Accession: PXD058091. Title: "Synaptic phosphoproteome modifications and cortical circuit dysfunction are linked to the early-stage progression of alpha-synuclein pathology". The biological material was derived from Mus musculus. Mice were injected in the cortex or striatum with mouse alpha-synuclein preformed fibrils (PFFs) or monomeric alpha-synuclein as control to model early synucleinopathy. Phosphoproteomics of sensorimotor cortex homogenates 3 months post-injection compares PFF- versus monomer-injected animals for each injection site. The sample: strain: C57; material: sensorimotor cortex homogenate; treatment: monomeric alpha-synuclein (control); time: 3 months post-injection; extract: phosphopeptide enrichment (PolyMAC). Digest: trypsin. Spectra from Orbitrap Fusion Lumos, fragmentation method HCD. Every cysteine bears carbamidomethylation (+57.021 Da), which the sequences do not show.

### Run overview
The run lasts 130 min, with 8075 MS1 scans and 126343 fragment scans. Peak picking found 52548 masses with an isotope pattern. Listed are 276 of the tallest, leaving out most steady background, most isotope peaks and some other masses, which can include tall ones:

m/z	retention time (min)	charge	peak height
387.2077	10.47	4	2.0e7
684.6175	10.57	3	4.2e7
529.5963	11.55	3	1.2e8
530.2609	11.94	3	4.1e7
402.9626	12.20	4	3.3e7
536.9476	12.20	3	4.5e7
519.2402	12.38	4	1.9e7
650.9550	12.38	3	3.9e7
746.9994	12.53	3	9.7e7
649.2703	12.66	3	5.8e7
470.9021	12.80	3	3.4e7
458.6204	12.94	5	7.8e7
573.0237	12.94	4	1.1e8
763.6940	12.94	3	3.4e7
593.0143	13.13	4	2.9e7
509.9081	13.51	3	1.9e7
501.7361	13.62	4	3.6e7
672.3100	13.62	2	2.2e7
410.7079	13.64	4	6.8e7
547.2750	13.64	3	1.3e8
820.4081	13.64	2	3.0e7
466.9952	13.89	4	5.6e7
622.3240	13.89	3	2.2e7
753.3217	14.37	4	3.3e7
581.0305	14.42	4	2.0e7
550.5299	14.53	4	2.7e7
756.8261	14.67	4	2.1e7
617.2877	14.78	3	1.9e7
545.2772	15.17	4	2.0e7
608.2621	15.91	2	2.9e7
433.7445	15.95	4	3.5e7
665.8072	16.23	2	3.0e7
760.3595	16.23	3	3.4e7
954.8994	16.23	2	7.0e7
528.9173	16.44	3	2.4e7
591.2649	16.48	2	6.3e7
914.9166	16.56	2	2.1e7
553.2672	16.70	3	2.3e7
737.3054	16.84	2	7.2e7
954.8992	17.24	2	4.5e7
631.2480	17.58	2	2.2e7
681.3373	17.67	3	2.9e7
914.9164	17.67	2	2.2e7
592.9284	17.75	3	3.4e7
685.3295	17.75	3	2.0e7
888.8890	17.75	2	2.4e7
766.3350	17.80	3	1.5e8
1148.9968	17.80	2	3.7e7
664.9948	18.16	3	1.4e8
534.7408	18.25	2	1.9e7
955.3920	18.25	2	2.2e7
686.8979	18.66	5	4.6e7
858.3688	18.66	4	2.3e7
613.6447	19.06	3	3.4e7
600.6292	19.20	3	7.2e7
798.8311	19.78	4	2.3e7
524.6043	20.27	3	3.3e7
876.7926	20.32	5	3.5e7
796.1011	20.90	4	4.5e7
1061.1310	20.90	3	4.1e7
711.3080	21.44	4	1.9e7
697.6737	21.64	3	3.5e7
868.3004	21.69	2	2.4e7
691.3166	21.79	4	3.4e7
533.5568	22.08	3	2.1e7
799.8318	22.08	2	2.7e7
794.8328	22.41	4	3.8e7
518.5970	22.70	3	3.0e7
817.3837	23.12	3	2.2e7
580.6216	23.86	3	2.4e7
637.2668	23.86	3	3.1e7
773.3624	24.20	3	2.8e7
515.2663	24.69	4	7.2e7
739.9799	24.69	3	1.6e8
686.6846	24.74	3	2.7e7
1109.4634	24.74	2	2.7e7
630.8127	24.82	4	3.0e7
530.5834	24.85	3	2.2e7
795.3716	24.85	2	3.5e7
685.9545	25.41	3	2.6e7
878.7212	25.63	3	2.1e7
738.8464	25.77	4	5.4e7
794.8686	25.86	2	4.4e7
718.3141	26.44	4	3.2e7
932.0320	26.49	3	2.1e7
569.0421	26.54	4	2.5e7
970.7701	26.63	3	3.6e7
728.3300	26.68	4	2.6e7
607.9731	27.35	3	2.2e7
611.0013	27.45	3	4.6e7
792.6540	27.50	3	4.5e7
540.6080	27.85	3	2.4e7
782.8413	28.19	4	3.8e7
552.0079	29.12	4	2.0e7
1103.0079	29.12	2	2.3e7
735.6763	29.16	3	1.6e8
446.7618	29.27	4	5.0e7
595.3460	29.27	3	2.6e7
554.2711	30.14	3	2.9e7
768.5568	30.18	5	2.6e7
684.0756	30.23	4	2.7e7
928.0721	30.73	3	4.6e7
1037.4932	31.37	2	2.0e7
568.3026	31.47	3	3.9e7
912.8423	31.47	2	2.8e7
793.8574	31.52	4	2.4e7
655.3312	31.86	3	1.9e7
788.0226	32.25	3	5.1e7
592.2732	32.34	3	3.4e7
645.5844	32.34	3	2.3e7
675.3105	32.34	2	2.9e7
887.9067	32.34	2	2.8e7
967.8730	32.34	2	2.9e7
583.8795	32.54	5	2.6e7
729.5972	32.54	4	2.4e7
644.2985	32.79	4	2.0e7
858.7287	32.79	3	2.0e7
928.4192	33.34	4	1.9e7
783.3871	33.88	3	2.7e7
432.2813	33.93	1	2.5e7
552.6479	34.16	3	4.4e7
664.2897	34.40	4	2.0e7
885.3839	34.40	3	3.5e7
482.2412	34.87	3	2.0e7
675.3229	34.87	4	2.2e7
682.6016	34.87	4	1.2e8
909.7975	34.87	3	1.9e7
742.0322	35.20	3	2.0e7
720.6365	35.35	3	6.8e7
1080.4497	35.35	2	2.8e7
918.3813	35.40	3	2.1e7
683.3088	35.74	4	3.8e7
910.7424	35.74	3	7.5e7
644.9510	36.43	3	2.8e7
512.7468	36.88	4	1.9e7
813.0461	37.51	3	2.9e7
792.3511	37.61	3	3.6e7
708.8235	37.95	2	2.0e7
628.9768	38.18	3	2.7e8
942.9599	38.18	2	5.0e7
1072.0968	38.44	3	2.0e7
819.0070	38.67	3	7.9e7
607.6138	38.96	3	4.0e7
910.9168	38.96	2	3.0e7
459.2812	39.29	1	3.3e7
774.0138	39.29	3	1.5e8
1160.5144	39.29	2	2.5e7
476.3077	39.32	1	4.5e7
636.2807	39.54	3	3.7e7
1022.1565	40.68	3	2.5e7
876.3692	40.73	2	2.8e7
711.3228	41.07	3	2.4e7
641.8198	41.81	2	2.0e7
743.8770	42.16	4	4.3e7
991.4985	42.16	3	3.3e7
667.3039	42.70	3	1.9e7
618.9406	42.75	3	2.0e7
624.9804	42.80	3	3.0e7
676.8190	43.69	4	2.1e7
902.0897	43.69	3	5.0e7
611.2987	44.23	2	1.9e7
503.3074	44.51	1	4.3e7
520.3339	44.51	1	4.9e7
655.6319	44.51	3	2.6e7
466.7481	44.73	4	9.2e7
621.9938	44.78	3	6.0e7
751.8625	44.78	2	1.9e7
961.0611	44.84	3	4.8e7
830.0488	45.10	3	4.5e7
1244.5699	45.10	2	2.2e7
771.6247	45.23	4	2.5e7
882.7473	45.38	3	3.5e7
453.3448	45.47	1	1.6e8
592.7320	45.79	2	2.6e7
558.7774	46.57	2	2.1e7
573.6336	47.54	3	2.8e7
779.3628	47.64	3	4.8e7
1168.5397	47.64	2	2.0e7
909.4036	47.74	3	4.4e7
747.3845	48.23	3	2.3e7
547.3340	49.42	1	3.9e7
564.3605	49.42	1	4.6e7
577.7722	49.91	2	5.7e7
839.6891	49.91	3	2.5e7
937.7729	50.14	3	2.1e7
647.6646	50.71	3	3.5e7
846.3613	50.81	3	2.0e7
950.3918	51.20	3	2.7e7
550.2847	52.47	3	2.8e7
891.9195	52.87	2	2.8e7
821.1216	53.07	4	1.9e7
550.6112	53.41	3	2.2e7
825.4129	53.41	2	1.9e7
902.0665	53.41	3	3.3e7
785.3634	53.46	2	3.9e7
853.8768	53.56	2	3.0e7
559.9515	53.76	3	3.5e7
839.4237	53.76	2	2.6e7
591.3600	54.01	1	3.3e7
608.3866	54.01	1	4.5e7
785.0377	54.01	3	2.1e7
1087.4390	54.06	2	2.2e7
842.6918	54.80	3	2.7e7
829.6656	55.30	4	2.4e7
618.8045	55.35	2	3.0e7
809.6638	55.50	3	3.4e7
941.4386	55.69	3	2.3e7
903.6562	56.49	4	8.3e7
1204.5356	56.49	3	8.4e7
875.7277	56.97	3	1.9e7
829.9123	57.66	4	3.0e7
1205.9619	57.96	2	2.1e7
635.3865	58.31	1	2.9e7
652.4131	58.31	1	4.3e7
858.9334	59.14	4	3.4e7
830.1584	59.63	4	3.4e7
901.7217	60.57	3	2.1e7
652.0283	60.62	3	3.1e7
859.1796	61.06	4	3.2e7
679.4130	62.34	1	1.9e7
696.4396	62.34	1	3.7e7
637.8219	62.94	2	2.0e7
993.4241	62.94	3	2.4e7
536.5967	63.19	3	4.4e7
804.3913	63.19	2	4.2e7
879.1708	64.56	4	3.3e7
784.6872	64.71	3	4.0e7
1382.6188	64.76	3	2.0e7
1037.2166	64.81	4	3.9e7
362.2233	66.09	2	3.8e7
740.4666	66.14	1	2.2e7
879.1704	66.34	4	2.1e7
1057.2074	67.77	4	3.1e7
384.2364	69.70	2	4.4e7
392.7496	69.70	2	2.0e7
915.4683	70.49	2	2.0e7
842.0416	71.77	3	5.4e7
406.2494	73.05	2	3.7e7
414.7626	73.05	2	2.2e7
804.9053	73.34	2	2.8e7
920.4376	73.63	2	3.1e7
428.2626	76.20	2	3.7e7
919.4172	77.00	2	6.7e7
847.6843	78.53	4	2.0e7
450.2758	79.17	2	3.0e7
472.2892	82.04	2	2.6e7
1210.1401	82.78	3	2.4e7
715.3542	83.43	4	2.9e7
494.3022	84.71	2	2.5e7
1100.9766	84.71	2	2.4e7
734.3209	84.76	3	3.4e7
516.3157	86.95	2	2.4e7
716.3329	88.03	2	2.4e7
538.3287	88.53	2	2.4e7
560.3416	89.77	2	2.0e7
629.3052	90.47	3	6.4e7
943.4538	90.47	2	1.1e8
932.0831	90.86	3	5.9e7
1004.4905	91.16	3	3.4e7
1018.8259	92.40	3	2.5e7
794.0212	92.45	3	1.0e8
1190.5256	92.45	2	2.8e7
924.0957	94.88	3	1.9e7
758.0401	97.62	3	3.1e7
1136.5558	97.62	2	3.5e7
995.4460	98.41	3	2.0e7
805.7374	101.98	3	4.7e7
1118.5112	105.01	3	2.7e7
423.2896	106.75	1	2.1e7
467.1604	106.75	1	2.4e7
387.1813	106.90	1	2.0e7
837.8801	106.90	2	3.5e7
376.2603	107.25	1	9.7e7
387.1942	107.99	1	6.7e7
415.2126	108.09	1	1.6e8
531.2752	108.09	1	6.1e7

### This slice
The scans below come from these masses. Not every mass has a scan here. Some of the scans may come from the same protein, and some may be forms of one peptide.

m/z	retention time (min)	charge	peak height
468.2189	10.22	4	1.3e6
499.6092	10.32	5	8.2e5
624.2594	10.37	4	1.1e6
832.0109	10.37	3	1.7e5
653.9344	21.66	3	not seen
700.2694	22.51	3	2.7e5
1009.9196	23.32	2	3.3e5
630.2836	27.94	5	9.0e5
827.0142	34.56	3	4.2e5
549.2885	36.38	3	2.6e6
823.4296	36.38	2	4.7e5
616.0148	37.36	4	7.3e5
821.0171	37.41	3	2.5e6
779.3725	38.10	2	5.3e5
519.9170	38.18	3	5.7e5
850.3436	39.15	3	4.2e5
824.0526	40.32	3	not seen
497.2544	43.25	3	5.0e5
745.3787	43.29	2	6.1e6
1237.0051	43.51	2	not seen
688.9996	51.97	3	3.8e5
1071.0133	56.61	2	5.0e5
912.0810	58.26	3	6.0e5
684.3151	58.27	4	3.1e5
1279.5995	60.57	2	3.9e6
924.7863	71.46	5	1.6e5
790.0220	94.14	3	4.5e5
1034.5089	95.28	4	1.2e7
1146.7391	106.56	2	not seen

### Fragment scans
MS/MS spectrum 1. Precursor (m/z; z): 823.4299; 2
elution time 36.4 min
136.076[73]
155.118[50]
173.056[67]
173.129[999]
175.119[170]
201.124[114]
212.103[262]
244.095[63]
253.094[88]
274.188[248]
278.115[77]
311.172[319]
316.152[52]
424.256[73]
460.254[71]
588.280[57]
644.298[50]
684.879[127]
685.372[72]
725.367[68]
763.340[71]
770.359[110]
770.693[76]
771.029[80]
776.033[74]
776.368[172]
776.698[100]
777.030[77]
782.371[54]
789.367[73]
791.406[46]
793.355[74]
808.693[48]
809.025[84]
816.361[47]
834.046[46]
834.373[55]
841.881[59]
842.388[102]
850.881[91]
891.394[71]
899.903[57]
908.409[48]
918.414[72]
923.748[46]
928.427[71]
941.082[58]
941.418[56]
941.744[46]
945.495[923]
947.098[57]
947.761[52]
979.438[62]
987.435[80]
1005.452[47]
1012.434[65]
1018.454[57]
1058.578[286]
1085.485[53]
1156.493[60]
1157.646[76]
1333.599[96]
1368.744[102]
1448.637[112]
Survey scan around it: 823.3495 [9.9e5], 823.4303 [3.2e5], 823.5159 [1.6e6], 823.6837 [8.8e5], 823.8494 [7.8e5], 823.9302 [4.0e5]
Explained peaks: 945.495 (y8); 311.172 (int PNV); 1058.578 (y9); 175.119 (y1); 684.879 (y12(2+)); 1368.744 (y12); 278.115 (b2); 1157.646 (y10); 424.256 (int PNVL); 136.076 (imm(Y)); 588.280 (b5)
Assignment: YNPNVLPVQCTGKR
Est. probability: 90%
From: Sodium/potassium-transporting ATPase subunit beta-1 (Atp1b1, P14094)

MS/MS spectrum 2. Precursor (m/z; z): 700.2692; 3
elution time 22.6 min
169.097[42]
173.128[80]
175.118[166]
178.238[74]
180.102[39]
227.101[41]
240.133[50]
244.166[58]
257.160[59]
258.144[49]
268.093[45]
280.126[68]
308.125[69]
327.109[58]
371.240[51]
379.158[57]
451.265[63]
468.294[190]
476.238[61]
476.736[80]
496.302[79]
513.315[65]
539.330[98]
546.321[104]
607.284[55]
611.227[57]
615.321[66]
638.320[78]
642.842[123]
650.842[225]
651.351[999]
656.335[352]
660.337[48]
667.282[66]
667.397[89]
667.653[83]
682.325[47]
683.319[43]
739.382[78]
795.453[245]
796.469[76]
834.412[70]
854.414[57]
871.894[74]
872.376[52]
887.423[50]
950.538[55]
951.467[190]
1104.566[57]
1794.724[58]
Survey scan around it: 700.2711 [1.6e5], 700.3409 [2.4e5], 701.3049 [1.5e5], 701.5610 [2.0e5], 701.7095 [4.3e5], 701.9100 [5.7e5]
Explained peaks: 951.467 (y8); 175.118 (y1); 496.302 (y4); 739.382 (y6); 476.238 (y8(2+)); 854.414 (y7); 872.376 (y14(2+))
Assignment: STS[Phospho]PCQT[Phospho]PEPDNEAHIR
Est. probability: 50%
Also possible: S[Phospho]TSPCQT[Phospho]PEPDNEAHIR 15%; ST[Phospho]SPCQT[Phospho]PEPDNEAHIR 10%; S[Phospho]TS[Phospho]PCQTPEPDNEAHIR 5%
Positional isomers that this scan does not fully resolve.
From: Ubiquitin carboxyl-terminal hydrolase 20 (Usp20, Q8C6M1)

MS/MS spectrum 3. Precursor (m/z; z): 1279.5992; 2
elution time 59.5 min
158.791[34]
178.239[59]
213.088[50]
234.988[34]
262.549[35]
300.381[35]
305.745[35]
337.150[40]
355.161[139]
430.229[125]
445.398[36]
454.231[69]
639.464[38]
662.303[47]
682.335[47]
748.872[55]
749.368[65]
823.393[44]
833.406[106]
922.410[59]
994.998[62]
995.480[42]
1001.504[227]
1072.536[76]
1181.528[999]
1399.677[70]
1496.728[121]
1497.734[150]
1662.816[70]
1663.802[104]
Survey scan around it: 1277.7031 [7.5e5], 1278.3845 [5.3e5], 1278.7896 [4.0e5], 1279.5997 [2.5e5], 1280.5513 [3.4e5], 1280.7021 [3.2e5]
Explained peaks: 1001.504 (y10); 1497.734 (y15 M+1); 355.161 (b4-H2O); 1496.728 (y15); 833.406 (y8); 1072.536 (y11); 1399.677 (y14); 1662.816 (y17-H3PO4); 454.231 (b5-H2O); 749.368 (y15(2+) M+1); 748.872 (y15(2+))
Assignment: AAETVPDLPS[Phospho]PPTEAPAPASNTSTR at M+1
Est. probability: 75%
Also possible: AAET[Phospho]VPDLPSPPTEAPAPASNTSTR at M+1 15%
Positional isomers that this scan does not fully resolve.
From: TOM1-like protein 2 (Tom1l2, Q5SRX1)

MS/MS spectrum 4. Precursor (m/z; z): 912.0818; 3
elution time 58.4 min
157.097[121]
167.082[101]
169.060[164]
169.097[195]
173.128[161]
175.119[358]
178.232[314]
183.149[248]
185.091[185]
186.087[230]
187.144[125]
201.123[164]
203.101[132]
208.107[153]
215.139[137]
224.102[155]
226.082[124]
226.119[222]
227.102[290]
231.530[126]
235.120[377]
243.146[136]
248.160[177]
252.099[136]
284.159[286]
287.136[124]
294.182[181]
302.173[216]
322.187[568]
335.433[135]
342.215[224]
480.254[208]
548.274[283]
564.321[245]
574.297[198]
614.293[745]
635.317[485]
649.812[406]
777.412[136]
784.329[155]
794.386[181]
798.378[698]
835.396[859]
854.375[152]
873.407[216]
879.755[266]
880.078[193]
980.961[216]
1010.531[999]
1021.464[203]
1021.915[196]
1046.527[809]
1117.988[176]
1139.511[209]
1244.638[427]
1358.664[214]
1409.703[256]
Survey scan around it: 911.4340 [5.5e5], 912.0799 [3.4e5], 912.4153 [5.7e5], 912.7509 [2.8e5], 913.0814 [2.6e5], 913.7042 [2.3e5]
Explained peaks: 1010.531 (y8); 798.378 (y6); 322.187 (y2); 635.317 (y5); 1244.638 (y10); 175.119 (y1); 548.274 (y4); 342.215 (b3); 226.119 (y3(2+)); 1358.664 (y11); 574.297 (y9(2+)); 794.386 (y14(2+)); 243.146 (b2)
Assignment: KNVTES[Phospho]SSFSGGDNPHVLYSPEFR
Est. probability: 25%
Also possible: KNVTESS[Phospho]SFSGGDNPHVLYSPEFR 20%; KNVTESSS[Phospho]FSGGDNPHVLYSPEFR 20%; KNVTESSSFS[Phospho]GGDNPHVLYSPEFR 15%
Positional isomers that this scan does not fully resolve.
From: Myelin-associated glycoprotein (Mag, P20917), if the peptide is right

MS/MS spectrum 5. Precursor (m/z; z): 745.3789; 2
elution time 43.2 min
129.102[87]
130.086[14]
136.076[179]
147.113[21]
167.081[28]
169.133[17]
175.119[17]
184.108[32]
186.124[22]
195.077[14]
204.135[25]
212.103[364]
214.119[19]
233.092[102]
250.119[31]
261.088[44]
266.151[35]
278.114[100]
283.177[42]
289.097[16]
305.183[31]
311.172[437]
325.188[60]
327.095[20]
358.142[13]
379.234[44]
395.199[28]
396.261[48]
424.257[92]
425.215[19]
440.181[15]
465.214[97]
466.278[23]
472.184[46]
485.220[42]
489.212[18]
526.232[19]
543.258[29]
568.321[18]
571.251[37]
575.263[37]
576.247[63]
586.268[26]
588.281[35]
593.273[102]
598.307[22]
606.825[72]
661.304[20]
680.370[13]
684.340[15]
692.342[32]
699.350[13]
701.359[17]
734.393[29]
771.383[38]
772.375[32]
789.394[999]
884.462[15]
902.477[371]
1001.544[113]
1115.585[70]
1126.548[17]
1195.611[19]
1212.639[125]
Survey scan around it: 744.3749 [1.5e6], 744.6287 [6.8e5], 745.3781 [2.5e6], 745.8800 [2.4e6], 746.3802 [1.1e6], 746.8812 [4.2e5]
Relative to scan 1, this peptide measures about 156.10 Da lighter. Shared peaks include scan 1's b2 and b5. Moved by the same mass, divided by the ion's charge: scan 1's y8 to 789.394 (y7 here), y9 to 902.477 (y8 here), y10 to 1001.544 (y9 here), y12 to 1212.639 (y11 here), y12(2+) to 606.825 (y11(2+) here).
Explained peaks: 789.394 (y7); 311.172 (int PNV); 902.477 (y8); 212.103 (int NP); 136.076 (imm(Y)); 1212.639 (y11); 1001.544 (y9); 593.273 (y5); 278.114 (b2); 465.214 (y4); 424.257 (int PNVL); 129.102 (y1-H2O); 606.825 (y11(2+)); 1115.585 (y10); 576.247 (y5-NH3); 325.188 (int PVQ); 472.184 (b4-NH3); 261.088 (b2-NH3); 485.220 (int PVQC); 771.383 (y7-H2O); 571.251 (b5-NH3); 575.263 (y5-H2O); 588.281 (b5); 772.375 (y7-NH3); 692.342 (y6); 184.108 (int NP-CO); 305.183 (y3); 250.119 (a2); 395.199 (y7(2+)); 586.268 (int PVQCT); 204.135 (y2); 598.307 (y11-NH3(2+)); 186.124 (y2-H2O); 147.113 (y1); 214.119 (int NV); 1195.611 (y11-NH3); 425.215 (int NPNV); 489.212 (b4); 701.359 (b6); 289.097 (int QC); 684.340 (b6-NH3); 884.462 (y8-H2O); 130.086 (y1-NH3); 358.142 (b3-NH3)
Assignment: YNPNVLPVQCTGK
Est. probability: 99%
From: Sodium/potassium-transporting ATPase subunit beta-1 (Atp1b1, P14094)

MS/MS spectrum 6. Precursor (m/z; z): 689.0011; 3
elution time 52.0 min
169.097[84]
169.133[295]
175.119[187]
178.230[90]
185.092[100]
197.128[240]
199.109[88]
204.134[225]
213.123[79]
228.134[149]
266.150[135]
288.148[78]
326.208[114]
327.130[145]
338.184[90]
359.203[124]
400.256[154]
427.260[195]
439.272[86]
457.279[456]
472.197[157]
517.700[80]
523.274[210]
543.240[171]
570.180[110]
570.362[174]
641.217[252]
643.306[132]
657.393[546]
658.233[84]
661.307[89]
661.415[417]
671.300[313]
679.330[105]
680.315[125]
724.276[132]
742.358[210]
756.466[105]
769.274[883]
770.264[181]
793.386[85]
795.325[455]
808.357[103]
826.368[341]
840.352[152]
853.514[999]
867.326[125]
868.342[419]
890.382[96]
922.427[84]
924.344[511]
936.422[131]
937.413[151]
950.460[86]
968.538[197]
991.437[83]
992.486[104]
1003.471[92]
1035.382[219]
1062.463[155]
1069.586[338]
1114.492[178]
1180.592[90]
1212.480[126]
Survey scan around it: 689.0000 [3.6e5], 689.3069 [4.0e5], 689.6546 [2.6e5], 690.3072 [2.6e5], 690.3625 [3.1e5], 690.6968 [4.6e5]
Explained peaks: 853.514 (y9); 769.274 (b6); 657.393 (y7); 457.279 (y5); 868.342 (b7); 1069.586 (y11); 671.300 (b6-H3PO4); 169.133 (int PV-CO); 641.217 (b5); 197.128 (int PV); 204.134 (y2); 968.538 (y10); 427.260 (y9(2+)); 1114.492 (b10-H3PO4); 570.362 (y6); 543.240 (b5-H3PO4); 472.197 (b4-H3PO4); 400.256 (y4); 228.134 (int QV); 1212.480 (b10); 570.180 (b4); 756.466 (y8); 922.427 (b17-H2O(2+)); 288.148 (b2)
Assignment: RMS[Phospho]DAQVQTDPVSIGPVGK
Est. probability: 99%
From: Breast carcinoma-amplified sequence 1 homolog (Bcas1, Q80YN3)

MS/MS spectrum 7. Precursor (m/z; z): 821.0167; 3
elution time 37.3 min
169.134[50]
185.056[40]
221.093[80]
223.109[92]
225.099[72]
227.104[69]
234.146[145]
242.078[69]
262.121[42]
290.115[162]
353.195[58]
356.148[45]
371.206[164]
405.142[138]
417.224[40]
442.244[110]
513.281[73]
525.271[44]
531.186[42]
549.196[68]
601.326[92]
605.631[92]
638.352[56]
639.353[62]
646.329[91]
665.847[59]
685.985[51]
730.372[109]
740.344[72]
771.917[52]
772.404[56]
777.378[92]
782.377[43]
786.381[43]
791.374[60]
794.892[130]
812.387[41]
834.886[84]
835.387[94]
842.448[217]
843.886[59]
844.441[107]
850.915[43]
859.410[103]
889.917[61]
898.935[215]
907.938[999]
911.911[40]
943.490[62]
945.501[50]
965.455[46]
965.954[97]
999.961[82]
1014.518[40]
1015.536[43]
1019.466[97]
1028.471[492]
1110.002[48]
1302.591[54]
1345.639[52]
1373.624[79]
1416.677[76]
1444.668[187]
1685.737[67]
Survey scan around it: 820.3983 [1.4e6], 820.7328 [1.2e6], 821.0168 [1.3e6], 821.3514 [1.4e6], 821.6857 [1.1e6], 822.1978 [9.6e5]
Explained peaks: 907.938 (y15(2+)); 1028.471 (y18-H3PO4(2+)); 898.935 (y15-H2O(2+)); 371.206 (y3); 290.115 (b3-H2O); 234.146 (y2); 794.892 (y13(2+)); 442.244 (y4); 730.372 (y12(2+)); 859.410 (y14(2+)); 965.954 (y16(2+) M+1); 601.326 (y10(2+)); 999.961 (y17-H3PO4(2+)); 221.093 (int YG); 513.281 (y5); 225.099 (int HS); 227.104 (int PE); 549.196 (b6-H3PO4); 665.847 (y11(2+)); 353.195 (y3-H2O); 1110.002 (y19-H3PO4(2+)); 965.455 (y16(2+)); 356.148 (int PEE); 786.381 (y13-NH3(2+))
Assignment: GSYGS[Phospho]DPEEEEYRQQLAAHSK
Est. probability: 98%
From: Tight junction protein 2 (Tjp2, Q9Z0U1)

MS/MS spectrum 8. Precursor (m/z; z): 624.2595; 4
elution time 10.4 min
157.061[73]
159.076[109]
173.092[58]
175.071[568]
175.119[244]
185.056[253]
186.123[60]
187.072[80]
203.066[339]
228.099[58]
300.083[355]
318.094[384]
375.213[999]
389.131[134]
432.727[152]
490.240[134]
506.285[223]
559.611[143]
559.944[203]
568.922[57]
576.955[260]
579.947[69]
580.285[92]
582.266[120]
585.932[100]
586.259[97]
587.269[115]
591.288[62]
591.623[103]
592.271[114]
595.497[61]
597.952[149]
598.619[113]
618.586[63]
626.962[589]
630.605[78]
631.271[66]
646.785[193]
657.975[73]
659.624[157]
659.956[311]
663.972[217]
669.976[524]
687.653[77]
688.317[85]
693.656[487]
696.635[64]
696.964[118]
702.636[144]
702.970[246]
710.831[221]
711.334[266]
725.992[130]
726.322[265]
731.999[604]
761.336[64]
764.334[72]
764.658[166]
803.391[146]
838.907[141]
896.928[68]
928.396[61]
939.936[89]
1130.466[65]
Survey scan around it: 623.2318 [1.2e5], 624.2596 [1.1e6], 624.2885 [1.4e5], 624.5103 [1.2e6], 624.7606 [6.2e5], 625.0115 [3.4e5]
Explained peaks: 375.213 (y6(2+)); 175.071 (a2); 318.094 (b3); 300.083 (b3-H2O); 203.066 (b2); 659.956 (y17(3+) M+1); 711.334 (y12-H3PO4(2+) M+1); 726.322 (y19(3+)); 185.056 (b2-H2O); 702.970 (y18(3+) M+1); 175.119 (y1); 506.285 (y4); 710.831 (y12-H3PO4(2+)); 646.785 (y11-H3PO4(2+)); 764.658 (y20(3+)); 659.624 (y17(3+)); 432.727 (y7(2+)); 803.391 (y14-H3PO4(2+)); 702.636 (y18(3+)); 838.907 (y15-H3PO4(2+)); 490.240 (y8(2+)); 389.131 (b4); 582.266 (y10-H3PO4(2+)); 592.271 (y15(3+)); 159.076 (int DA-CO); 939.936 (y17-H3PO4(2+)); 187.072 (int DA); 630.605 (y16(3+)); 186.123 (int GK)
Assignment: DSDAESDAGKKES[Phospho]DDDSRPPHR
Est. probability: 99%
From: Microtubule cross-linking factor 3 (Mtcl3, Q6NZL0)

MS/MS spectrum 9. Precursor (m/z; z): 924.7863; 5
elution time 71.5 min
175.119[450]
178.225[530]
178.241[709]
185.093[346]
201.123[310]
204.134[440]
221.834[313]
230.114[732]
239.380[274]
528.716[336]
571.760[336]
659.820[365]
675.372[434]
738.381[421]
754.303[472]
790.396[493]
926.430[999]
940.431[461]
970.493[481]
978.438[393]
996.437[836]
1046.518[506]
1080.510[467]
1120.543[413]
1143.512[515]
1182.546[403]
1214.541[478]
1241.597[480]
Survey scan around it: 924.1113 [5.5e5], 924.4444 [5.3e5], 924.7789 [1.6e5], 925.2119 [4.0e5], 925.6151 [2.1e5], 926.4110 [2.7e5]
Explained peaks: no ion series assigned
Assignment: unassigned

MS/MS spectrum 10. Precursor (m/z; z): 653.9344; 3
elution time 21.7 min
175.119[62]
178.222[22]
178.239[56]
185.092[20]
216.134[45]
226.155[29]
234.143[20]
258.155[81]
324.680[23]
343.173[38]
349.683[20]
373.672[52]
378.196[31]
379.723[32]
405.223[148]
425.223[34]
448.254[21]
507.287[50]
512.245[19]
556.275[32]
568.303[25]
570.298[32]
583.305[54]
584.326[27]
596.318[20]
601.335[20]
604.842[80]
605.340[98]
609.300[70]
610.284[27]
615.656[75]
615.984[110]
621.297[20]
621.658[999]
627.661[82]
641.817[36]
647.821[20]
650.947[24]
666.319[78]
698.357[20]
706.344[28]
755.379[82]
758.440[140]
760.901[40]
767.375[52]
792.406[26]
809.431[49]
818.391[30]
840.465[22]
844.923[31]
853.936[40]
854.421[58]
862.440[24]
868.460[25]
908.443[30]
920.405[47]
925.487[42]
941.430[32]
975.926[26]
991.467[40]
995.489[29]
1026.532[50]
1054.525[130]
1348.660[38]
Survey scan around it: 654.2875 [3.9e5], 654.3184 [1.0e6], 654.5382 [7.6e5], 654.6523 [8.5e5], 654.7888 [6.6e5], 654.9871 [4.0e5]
Explained peaks: 666.319 (y6); 609.300 (y5); 175.119 (y1); 767.375 (y7); 425.223 (b4-H3PO4); 941.430 (y9); 512.245 (y4)
Assignment: RAS[Phospho]QSS[Phospho]LESSTGPSYSR
Est. probability: 25%
Also possible: RAS[Phospho]QS[Phospho]SLESSTGPSYSR 20%; RASQS[Phospho]S[Phospho]LESSTGPSYSR 15%; RAS[Phospho]QSSLES[Phospho]STGPSYSR 5%
Positional isomers that this scan does not fully resolve.
From: Regulating synaptic membrane exocytosis protein 2 (Rims2, Q9EQZ7), if the peptide is right

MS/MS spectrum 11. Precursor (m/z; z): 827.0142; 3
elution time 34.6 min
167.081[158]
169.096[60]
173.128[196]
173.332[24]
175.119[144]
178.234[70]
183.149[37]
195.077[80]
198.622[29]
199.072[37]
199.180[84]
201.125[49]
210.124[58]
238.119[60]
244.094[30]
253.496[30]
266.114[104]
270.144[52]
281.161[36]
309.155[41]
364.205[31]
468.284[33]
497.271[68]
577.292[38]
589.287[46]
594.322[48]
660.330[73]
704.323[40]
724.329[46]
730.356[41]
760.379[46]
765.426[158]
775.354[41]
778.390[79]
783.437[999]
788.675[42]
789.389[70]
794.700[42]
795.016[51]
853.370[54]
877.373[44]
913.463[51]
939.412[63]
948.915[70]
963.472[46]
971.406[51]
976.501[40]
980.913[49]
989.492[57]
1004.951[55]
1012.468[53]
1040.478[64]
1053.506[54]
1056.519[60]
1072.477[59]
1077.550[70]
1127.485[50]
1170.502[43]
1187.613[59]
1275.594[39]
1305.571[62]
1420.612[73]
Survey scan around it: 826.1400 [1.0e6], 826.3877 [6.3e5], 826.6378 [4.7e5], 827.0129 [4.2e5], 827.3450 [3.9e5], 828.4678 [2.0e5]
Explained peaks: 175.119 (y1); 660.330 (y6-CH4SO); 1420.612 (y14-CH4SO); 497.271 (b6); 238.119 (b3-H2O); 989.492 (y9-CH4SO); 853.370 (y7); 1012.468 (b11-H3PO4); 971.406 (y19-H3PO4(2+)); 760.379 (b9-H3PO4); 724.329 (y6); 309.155 (b4-H2O); 577.292 (y5)
Assignment: ASPALGS[Phospho]GHHDGSGDSLEM[Oxidation]SSLDR
Est. probability: 35%
Also possible: ASPALGSGHHDGSGDS[Phospho]LEM[Oxidation]SSLDR 30%; ASPALGSGHHDGS[Phospho]GDSLEM[Oxidation]SSLDR 15%; AS[Phospho]PALGSGHHDGSGDSLEM[Oxidation]SSLDR 10%
Positional isomers that this scan does not fully resolve.
From: Mitochondrial import receptor subunit TOM70 (Tomm70, Q9CZW5)

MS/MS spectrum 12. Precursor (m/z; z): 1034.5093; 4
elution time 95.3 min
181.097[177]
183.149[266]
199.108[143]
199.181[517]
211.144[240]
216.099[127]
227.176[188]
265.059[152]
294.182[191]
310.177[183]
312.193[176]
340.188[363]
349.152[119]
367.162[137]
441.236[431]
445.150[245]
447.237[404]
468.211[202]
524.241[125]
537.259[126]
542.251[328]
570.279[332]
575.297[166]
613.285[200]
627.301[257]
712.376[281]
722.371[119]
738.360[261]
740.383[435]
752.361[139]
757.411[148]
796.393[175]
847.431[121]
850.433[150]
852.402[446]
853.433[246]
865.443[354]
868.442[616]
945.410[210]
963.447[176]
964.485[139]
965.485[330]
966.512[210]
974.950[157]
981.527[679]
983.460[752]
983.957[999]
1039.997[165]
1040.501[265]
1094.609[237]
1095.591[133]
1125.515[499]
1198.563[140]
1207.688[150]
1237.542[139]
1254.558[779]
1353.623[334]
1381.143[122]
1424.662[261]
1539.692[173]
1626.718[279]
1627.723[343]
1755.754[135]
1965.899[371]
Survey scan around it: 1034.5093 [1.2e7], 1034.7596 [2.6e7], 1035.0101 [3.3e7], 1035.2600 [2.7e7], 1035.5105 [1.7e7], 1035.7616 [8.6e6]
Explained peaks: 983.957 (y16(2+) M+1); 1254.558 (y9); 983.460 (y16(2+)); 199.181 (a2); 1125.515 (y8); 852.402 (y6); 441.236 (int PTLE); 447.237 (y3); 1965.899 (y16); 340.188 (int PLE); 1627.723 (y13 M+1); 1353.623 (y10); 570.279 (int PTLEE); 965.485 (y7); 1626.718 (y13); 1040.501 (y17(2+) M+1); 1424.662 (y11); 738.360 (y5); 627.301 (int PTLEEG); 1094.609 (b10); 613.285 (int PLESDA); 294.182 (int IPT-H2O); 227.176 (b2); 310.177 (y2); 312.193 (int IPT); 1539.692 (y12); 575.297 (y4); 1039.997 (y17(2+)); 974.950 (y16-NH3(2+)); 1207.688 (b11); 1237.542 (y9-NH3); 1755.754 (y14)
Assignment: IIPTLEEGLQLPS[Phospho]PTATSQLPLESDAVECLNYQHYK
Est. probability: 70%
Also possible: IIPTLEEGLQLPSPT[Phospho]ATSQLPLESDAVECLNYQHYK 10%; IIPTLEEGLQLPSPTATS[Phospho]QLPLESDAVECLNYQHYK 10%; IIPTLEEGLQLPSPTAT[Phospho]SQLPLESDAVECLNYQHYK 5%
Positional isomers that this scan does not fully resolve.
From: Heterogeneous nuclear ribonucleoprotein K (Hnrnpk, P61979)

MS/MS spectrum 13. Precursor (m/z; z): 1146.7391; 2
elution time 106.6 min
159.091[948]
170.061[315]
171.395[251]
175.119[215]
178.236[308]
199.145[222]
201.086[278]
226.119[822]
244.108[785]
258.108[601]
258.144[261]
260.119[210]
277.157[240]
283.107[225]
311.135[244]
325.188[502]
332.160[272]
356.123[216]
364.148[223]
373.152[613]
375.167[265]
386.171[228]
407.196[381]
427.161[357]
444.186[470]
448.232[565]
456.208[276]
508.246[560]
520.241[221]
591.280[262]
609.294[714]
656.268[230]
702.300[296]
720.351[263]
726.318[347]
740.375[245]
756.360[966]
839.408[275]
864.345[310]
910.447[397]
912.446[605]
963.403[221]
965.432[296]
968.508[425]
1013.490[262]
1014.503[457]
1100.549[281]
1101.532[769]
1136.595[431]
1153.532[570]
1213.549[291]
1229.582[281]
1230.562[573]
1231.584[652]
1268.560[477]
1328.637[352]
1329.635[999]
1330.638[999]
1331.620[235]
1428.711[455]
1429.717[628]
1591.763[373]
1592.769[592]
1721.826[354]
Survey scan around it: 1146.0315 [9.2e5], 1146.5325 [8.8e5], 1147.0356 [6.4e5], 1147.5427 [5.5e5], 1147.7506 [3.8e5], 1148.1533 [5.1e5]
Explained peaks: no ion series assigned
Assignment: no confident match
Part of the spectrum fits: WGEAGAEYVVESTGVFTTMEK, 2+, precursor 1146.03. Ions: 244.108 (b2); 373.152 (b3); 407.196 (y3); 444.186 (b4); 508.246 (y4); 609.294 (y5); 756.360 (y6); 912.446 (y8); 1328.637 (y12)

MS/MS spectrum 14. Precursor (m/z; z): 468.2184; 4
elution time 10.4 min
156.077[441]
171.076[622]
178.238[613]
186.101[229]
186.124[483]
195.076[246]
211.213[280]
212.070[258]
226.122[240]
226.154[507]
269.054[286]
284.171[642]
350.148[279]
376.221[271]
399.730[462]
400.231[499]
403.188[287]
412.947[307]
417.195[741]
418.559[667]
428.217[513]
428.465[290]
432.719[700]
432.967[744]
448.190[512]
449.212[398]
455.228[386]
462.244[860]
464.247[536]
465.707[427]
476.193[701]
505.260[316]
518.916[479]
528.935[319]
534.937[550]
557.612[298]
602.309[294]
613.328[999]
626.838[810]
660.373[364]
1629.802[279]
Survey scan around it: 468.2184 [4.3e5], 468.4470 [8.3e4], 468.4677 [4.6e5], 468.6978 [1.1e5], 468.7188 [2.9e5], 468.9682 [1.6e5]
Explained peaks: 613.328 (y5); 626.838 (y11(2+)); 284.171 (y2); 171.076 (b2-H3PO4); 399.730 (y7(2+)); 455.228 (int PKND); 505.260 (y9-H2O(2+)); 269.054 (b2); 350.148 (int PDH)
Assignment: TS[Phospho]PDHPKNDGKTEVHK
Est. probability: 80%
Also possible: T[Phospho]SPDHPKNDGKTEVHK 10%
Positional isomers that this scan does not fully resolve.
From: FHF complex subunit HOOK interacting protein 2A (Fhip2a, Q8CDM8)

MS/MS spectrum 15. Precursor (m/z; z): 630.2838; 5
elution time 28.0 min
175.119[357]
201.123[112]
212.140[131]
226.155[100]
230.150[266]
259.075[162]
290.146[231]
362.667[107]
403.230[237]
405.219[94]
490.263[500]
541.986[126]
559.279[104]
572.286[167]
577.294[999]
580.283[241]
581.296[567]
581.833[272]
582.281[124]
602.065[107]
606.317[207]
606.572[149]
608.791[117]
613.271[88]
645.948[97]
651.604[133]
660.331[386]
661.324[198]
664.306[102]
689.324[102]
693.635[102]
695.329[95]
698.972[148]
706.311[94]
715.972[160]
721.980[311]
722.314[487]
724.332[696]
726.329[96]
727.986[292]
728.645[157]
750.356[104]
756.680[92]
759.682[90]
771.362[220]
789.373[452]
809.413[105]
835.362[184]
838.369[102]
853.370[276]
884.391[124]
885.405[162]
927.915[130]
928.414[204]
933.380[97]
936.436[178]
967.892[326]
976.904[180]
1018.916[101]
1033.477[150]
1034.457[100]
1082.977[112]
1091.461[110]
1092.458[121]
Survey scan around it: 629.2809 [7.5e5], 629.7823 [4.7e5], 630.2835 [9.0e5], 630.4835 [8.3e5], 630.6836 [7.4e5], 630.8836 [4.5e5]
Explained peaks: 577.294 (y5); 724.332 (y6); 490.263 (y4); 789.373 (y7-CH4SO); 660.331 (y6-CH4SO); 175.119 (y1); 727.986 (b22(3+)); 853.370 (y7); 230.150 (b2); 403.230 (y3); 290.146 (y2); 835.362 (y7-H2O); 698.972 (b21(3+)); 212.140 (b2-H2O); 201.123 (int SL); 1091.461 (b22(2+)); 362.667 (y6(2+)); 559.279 (y5-H2O); 695.329 (b14(2+)); 706.311 (y6-H2O); 405.219 (b8-H3PO4(2+)); 613.271 (y11(2+))
Assignment: KTPEGRAS[Phospho]PALGSGHHDGSGDSLEM[Oxidation]SSLDR
Est. probability: 80%
Also possible: KT[Phospho]PEGRASPALGSGHHDGSGDSLEM[Oxidation]SSLDR 10%
Positional isomers that this scan does not fully resolve.
From: Mitochondrial import receptor subunit TOM70 (Tomm70, Q9CZW5)

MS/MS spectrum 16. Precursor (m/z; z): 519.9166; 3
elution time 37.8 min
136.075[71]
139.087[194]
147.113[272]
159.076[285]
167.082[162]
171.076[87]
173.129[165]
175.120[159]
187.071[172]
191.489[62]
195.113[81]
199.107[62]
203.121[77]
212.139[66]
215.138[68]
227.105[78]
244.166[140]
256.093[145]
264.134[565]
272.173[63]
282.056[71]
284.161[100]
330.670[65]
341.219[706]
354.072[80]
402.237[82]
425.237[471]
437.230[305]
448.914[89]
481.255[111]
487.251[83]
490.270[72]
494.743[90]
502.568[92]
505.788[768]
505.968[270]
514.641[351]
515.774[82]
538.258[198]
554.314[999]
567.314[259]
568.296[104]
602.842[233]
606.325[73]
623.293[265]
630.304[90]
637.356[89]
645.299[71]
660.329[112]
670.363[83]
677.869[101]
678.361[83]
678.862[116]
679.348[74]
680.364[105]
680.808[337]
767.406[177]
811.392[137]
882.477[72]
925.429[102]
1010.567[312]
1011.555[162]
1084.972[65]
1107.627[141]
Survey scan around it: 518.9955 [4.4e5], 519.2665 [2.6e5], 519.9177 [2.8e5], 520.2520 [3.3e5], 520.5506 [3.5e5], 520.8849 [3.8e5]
Explained peaks: 554.314 (y10(2+)); 505.788 (y9(2+)); 341.219 (y3); 1010.567 (y9); 159.076 (a2); 147.113 (y1); 567.314 (y5); 602.842 (y11(2+)); 187.071 (b2); 256.093 (b3-H3PO4); 1107.627 (y10); 244.166 (y2); 284.161 (y5(2+)); 637.356 (y12-H3PO4(2+)); 195.113 (int PP); 354.072 (b3); 227.105 (int PE); 199.107 (int PE-CO)
Assignment: DAS[Phospho]PPPAFKPEPPK
Est. probability: 99%
From: Tight junction protein 2 (Tjp2, Q9Z0U1)

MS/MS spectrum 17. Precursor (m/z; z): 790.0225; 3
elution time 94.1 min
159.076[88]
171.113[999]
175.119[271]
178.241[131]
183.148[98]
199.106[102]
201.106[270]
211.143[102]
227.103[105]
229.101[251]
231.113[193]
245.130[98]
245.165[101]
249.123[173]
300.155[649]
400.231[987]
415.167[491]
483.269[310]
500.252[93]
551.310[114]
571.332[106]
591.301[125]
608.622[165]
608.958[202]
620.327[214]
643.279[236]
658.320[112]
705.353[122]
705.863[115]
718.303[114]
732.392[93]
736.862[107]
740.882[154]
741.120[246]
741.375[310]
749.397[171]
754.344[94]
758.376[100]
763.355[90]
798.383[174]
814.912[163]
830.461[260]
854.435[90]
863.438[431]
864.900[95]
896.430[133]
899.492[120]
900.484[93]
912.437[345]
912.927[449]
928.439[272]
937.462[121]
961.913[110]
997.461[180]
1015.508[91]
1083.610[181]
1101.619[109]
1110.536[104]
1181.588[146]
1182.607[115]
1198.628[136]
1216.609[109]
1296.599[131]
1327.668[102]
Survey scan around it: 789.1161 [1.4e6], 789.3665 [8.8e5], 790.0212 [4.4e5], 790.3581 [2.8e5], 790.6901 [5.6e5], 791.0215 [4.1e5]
Explained peaks: 171.113 (b2); 400.231 (y3); 300.155 (b3); 415.167 (int PMAD); 912.437 (y16-H3PO4(2+)); 483.269 (y4-H3PO4); 928.439 (y7); 175.119 (y1); 201.106 (int PM-CO); 830.461 (y7-H3PO4); 229.101 (int PM); 643.279 (int PMADLD); 620.327 (y5-H3PO4); 997.461 (y8-H3PO4); 798.383 (y14-H3PO4(2+)); 1181.588 (y10-H3PO4); 1296.599 (y11-H3PO4); 591.301 (y10-H3PO4(2+)); 705.353 (y12-H3PO4(2+)); 718.303 (y5); 1110.536 (y9-H3PO4); 211.143 (int PI); 245.130 (int FP); 183.148 (int PI-CO); 754.344 (y12(2+))
Assignment: GIEFPMADLDALS[Phospho]PIHT[Phospho]PQR
Est. probability: 99%
From: TOM1-like protein 2 (Tom1l2, Q5SRX1)

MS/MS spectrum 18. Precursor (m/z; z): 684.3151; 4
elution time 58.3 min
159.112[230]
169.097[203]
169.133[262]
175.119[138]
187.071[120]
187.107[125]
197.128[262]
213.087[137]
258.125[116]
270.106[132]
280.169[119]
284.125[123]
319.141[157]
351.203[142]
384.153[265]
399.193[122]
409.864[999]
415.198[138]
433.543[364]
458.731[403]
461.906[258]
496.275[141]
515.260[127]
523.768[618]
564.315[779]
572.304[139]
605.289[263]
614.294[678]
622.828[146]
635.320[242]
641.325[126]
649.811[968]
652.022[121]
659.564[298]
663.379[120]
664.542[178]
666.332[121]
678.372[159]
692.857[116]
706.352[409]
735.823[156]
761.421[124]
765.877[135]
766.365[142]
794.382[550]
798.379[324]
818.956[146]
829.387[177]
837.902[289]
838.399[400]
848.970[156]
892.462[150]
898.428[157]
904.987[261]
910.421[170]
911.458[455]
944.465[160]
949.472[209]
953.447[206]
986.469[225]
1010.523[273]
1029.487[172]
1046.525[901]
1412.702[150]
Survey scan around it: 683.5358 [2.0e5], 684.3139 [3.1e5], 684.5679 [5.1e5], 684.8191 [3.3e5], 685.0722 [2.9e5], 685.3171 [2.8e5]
Explained peaks: 794.382 (y14(2+)); 911.458 (y7); 838.399 (y15(2+) M+1); 798.379 (y6); 837.902 (y15(2+)); 1010.523 (y8); 635.320 (y5); 829.387 (y15-NH3(2+)); 622.828 (y10(2+)); 572.304 (b5); 175.119 (y1); 765.877 (y13(2+)); 641.325 (b6-H3PO4)
Assignment: KNVTES[Phospho]SSFSGGDNPHVLYSPEFR
Est. probability: 30%
Also possible: KNVTESSS[Phospho]FSGGDNPHVLYSPEFR 30%; KNVTESS[Phospho]SFSGGDNPHVLYSPEFR 25%
Positional isomers that this scan does not fully resolve.
From: Myelin-associated glycoprotein (Mag, P20917)

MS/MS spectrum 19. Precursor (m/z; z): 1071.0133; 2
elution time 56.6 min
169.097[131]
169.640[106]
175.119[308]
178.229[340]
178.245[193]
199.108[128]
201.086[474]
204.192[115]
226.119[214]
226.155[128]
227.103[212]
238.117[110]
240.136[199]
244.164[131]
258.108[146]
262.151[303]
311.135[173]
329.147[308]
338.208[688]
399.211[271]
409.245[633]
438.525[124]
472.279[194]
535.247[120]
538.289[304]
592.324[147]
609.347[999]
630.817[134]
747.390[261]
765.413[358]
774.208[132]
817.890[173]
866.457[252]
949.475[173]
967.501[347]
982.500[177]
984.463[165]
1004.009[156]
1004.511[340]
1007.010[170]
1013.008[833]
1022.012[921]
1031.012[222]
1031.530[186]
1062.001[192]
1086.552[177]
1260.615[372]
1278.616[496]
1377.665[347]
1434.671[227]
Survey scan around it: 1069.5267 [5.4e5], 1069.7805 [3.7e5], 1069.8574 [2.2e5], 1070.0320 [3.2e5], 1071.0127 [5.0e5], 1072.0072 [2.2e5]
Explained peaks: 609.347 (y5); 1022.012 (precursor-H3PO4(2+)); 338.208 (b3); 409.245 (b4); 201.086 (int AE); 1260.615 (b12-H2O); 765.413 (b7); 967.501 (y9-H3PO4); 175.119 (y1); 329.147 (int AEQ); 538.289 (b5); 262.151 (y2); 399.211 (y3); 866.457 (y8-H3PO4); 1062.001 (precursor-H2O(2+)); 311.135 (int AEQ-H2O); 592.324 (y5-NH3); 258.108 (int EQ); 630.817 (b12-H2O(2+))
Assignment: [Gln->pyro-Glu]-QLLAEQVSSHTTSS[Phospho]PLHSR
Est. probability: 50%
Also possible: [Gln->pyro-Glu]-QLLAEQVSSHTT[Phospho]SSPLHSR 30%; [Gln->pyro-Glu]-QLLAEQVSSHT[Phospho]TSSPLHSR 5%
Positional isomers that this scan does not fully resolve.
From: Syntaxin-16 (Stx16, Q8BVI5)

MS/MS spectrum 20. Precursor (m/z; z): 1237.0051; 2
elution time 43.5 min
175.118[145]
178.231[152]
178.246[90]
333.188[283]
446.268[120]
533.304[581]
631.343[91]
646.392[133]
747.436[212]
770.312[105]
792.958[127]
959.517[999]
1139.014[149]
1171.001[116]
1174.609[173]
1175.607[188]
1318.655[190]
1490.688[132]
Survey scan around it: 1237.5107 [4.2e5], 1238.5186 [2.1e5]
Explained peaks: 959.517 (y9); 533.304 (y5); 333.188 (y3); 747.436 (y7); 1318.655 (y13); 1175.607 (y11 M+1); 1174.609 (y11); 175.118 (y1); 646.392 (y6); 1490.688 (y15); 446.268 (y4)
Assignment: DGVEDGDS[Phospho]QGDGSSQPDTISIASR
Est. probability: 90%
From: Kalirin (Kalrn, A2CG49)

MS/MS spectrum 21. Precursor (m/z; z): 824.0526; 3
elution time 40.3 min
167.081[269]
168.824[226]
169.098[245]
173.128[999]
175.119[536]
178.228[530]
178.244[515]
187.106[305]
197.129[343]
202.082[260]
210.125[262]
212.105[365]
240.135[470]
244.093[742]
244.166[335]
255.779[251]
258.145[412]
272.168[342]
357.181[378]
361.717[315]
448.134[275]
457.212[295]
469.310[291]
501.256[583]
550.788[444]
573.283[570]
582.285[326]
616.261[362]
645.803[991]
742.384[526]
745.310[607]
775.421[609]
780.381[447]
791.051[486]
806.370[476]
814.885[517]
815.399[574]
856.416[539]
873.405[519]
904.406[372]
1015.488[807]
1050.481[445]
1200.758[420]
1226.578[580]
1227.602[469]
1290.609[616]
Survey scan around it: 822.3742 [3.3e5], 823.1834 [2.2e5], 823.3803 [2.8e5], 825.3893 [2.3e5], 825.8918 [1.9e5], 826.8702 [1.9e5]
Explained peaks: no ion series assigned
Assignment: unassigned

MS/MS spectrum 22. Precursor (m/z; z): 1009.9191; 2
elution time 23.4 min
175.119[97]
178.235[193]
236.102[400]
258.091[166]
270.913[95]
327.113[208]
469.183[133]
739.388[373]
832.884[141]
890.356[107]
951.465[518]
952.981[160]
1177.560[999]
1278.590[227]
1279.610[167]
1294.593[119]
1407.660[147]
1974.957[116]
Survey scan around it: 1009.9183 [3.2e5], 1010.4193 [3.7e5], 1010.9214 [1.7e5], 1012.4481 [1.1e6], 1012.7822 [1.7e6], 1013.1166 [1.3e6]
Explained peaks: 1177.560 (y10); 951.465 (y8); 739.388 (y6); 258.091 (int PC); 175.119 (y1)
Assignment: STS[Phospho]PCQTPEPDNEAHIR
Est. probability: 50%
Also possible: S[Phospho]TSPCQTPEPDNEAHIR 25%; ST[Phospho]SPCQTPEPDNEAHIR 10%
Positional isomers that this scan does not fully resolve.
From: Ubiquitin carboxyl-terminal hydrolase 20 (Usp20, Q8C6M1)

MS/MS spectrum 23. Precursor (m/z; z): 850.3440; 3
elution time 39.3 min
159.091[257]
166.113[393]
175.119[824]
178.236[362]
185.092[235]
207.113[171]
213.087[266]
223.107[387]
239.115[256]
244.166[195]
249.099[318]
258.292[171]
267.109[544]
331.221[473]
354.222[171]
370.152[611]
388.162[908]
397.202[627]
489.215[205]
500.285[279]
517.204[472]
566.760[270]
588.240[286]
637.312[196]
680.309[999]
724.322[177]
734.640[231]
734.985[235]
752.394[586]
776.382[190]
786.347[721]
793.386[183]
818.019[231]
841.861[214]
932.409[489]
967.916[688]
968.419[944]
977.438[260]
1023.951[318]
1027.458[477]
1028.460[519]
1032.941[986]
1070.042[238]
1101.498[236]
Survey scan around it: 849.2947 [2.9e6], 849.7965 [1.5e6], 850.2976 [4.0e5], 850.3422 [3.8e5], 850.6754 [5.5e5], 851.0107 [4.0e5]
Explained peaks: 680.309 (y12-H3PO4(2+)); 968.419 (y17-H3PO4(2+) M+1); 388.162 (b3); 175.119 (y1); 786.347 (y14-H3PO4(2+)); 967.916 (y17-H3PO4(2+)); 397.202 (y6(2+)); 370.152 (b3-H2O); 267.109 (int HE); 932.409 (y16-H3PO4(2+)); 331.221 (y2); 517.204 (b4); 166.113 (y2(2+)); 223.107 (a2); 249.099 (int HE-H2O); 588.240 (b5); 213.087 (int PD); 239.115 (int HE-CO); 185.092 (int PS); 793.386 (y6)
Assignment: SYHEAYEPDYGGGYS[Phospho]PSYDRR
Est. probability: 90%
From: Tight junction protein 2 (Tjp2, Q9Z0U1)

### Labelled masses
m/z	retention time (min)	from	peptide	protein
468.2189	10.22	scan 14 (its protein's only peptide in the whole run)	TS[Phospho]PDHPKNDGKTEVHK (site uncertain)	Fhip2a (rests on one peptide)
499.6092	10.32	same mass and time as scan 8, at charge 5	DSDAESDAGKKES[Phospho]DDDSRPPHR	Mtcl3
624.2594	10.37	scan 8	DSDAESDAGKKES[Phospho]DDDSRPPHR	Mtcl3
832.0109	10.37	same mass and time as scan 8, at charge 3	DSDAESDAGKKES[Phospho]DDDSRPPHR	Mtcl3
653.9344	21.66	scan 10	RAS[Phospho]QSS[Phospho]LESSTGPSYSR (only a guess)	Rims2, if the peptide is right
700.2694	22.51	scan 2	STS[Phospho]PCQT[Phospho]PEPDNEAHIR (site uncertain)	Usp20
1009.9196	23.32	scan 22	STS[Phospho]PCQTPEPDNEAHIR (site uncertain)	Usp20
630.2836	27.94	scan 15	KTPEGRAS[Phospho]PALGSGHHDGSGDSLEM[Oxidation]SSLDR (site uncertain)	Tomm70
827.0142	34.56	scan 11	ASPALGS[Phospho]GHHDGSGDSLEM[Oxidation]SSLDR (site uncertain)	Tomm70
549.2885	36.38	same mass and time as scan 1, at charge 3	YNPNVLPVQCTGKR	Atp1b1
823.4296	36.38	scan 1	YNPNVLPVQCTGKR	Atp1b1
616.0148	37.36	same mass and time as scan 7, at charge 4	GSYGS[Phospho]DPEEEEYRQQLAAHSK	Tjp2
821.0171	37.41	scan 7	GSYGS[Phospho]DPEEEEYRQQLAAHSK	Tjp2
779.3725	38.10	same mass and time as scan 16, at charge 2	DAS[Phospho]PPPAFKPEPPK	Tjp2
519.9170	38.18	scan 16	DAS[Phospho]PPPAFKPEPPK	Tjp2
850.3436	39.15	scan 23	SYHEAYEPDYGGGYS[Phospho]PSYDRR	Tjp2
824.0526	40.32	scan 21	unknown	-
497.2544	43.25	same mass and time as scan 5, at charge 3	YNPNVLPVQCTGK	Atp1b1
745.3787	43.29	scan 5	YNPNVLPVQCTGK	Atp1b1
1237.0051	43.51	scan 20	DGVEDGDS[Phospho]QGDGSSQPDTISIASR	Kalrn
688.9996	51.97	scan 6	RMS[Phospho]DAQVQTDPVSIGPVGK	Bcas1
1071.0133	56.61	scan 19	[Gln->pyro-Glu]-QLLAEQVSSHTTSS[Phospho]PLHSR (site uncertain)	Stx16
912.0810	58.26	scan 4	KNVTES[Phospho]SSFSGGDNPHVLYSPEFR (only a guess)	Mag, if the peptide is right
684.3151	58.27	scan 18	KNVTES[Phospho]SSFSGGDNPHVLYSPEFR (site uncertain)	Mag
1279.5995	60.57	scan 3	AAETVPDLPS[Phospho]PPTEAPAPASNTSTR at M+1 (site uncertain)	Tom1l2
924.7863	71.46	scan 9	unknown	-
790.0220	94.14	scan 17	GIEFPMADLDALS[Phospho]PIHT[Phospho]PQR	Tom1l2
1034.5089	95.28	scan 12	IIPTLEEGLQLPS[Phospho]PTATSQLPLESDAVECLNYQHYK (site uncertain)	Hnrnpk
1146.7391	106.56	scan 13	unknown	-

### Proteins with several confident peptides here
- Scans 1 and 5: 2 peptides of Sodium/potassium-transporting ATPase subunit beta-1 (Atp1b1, P14094). These scans cover residues 205-218 of its 304 residues.
- Scans 3 and 17: 2 peptides of TOM1-like protein 2 (Tom1l2, Q5SRX1). These scans cover residues 148-167 and 470-494 of its 507 residues.
- Scans 7, 16 and 23: 3 peptides of Tight junction protein 2 (Tjp2, Q9Z0U1). These scans cover residues 225-245, 966-979 and 1132-1152 of its 1167 residues.
- Scans 11 and 15: 2 peptides of Mitochondrial import receptor subunit TOM70 (Tomm70, Q9CZW5). These scans cover residues 87-116 of its 611 residues.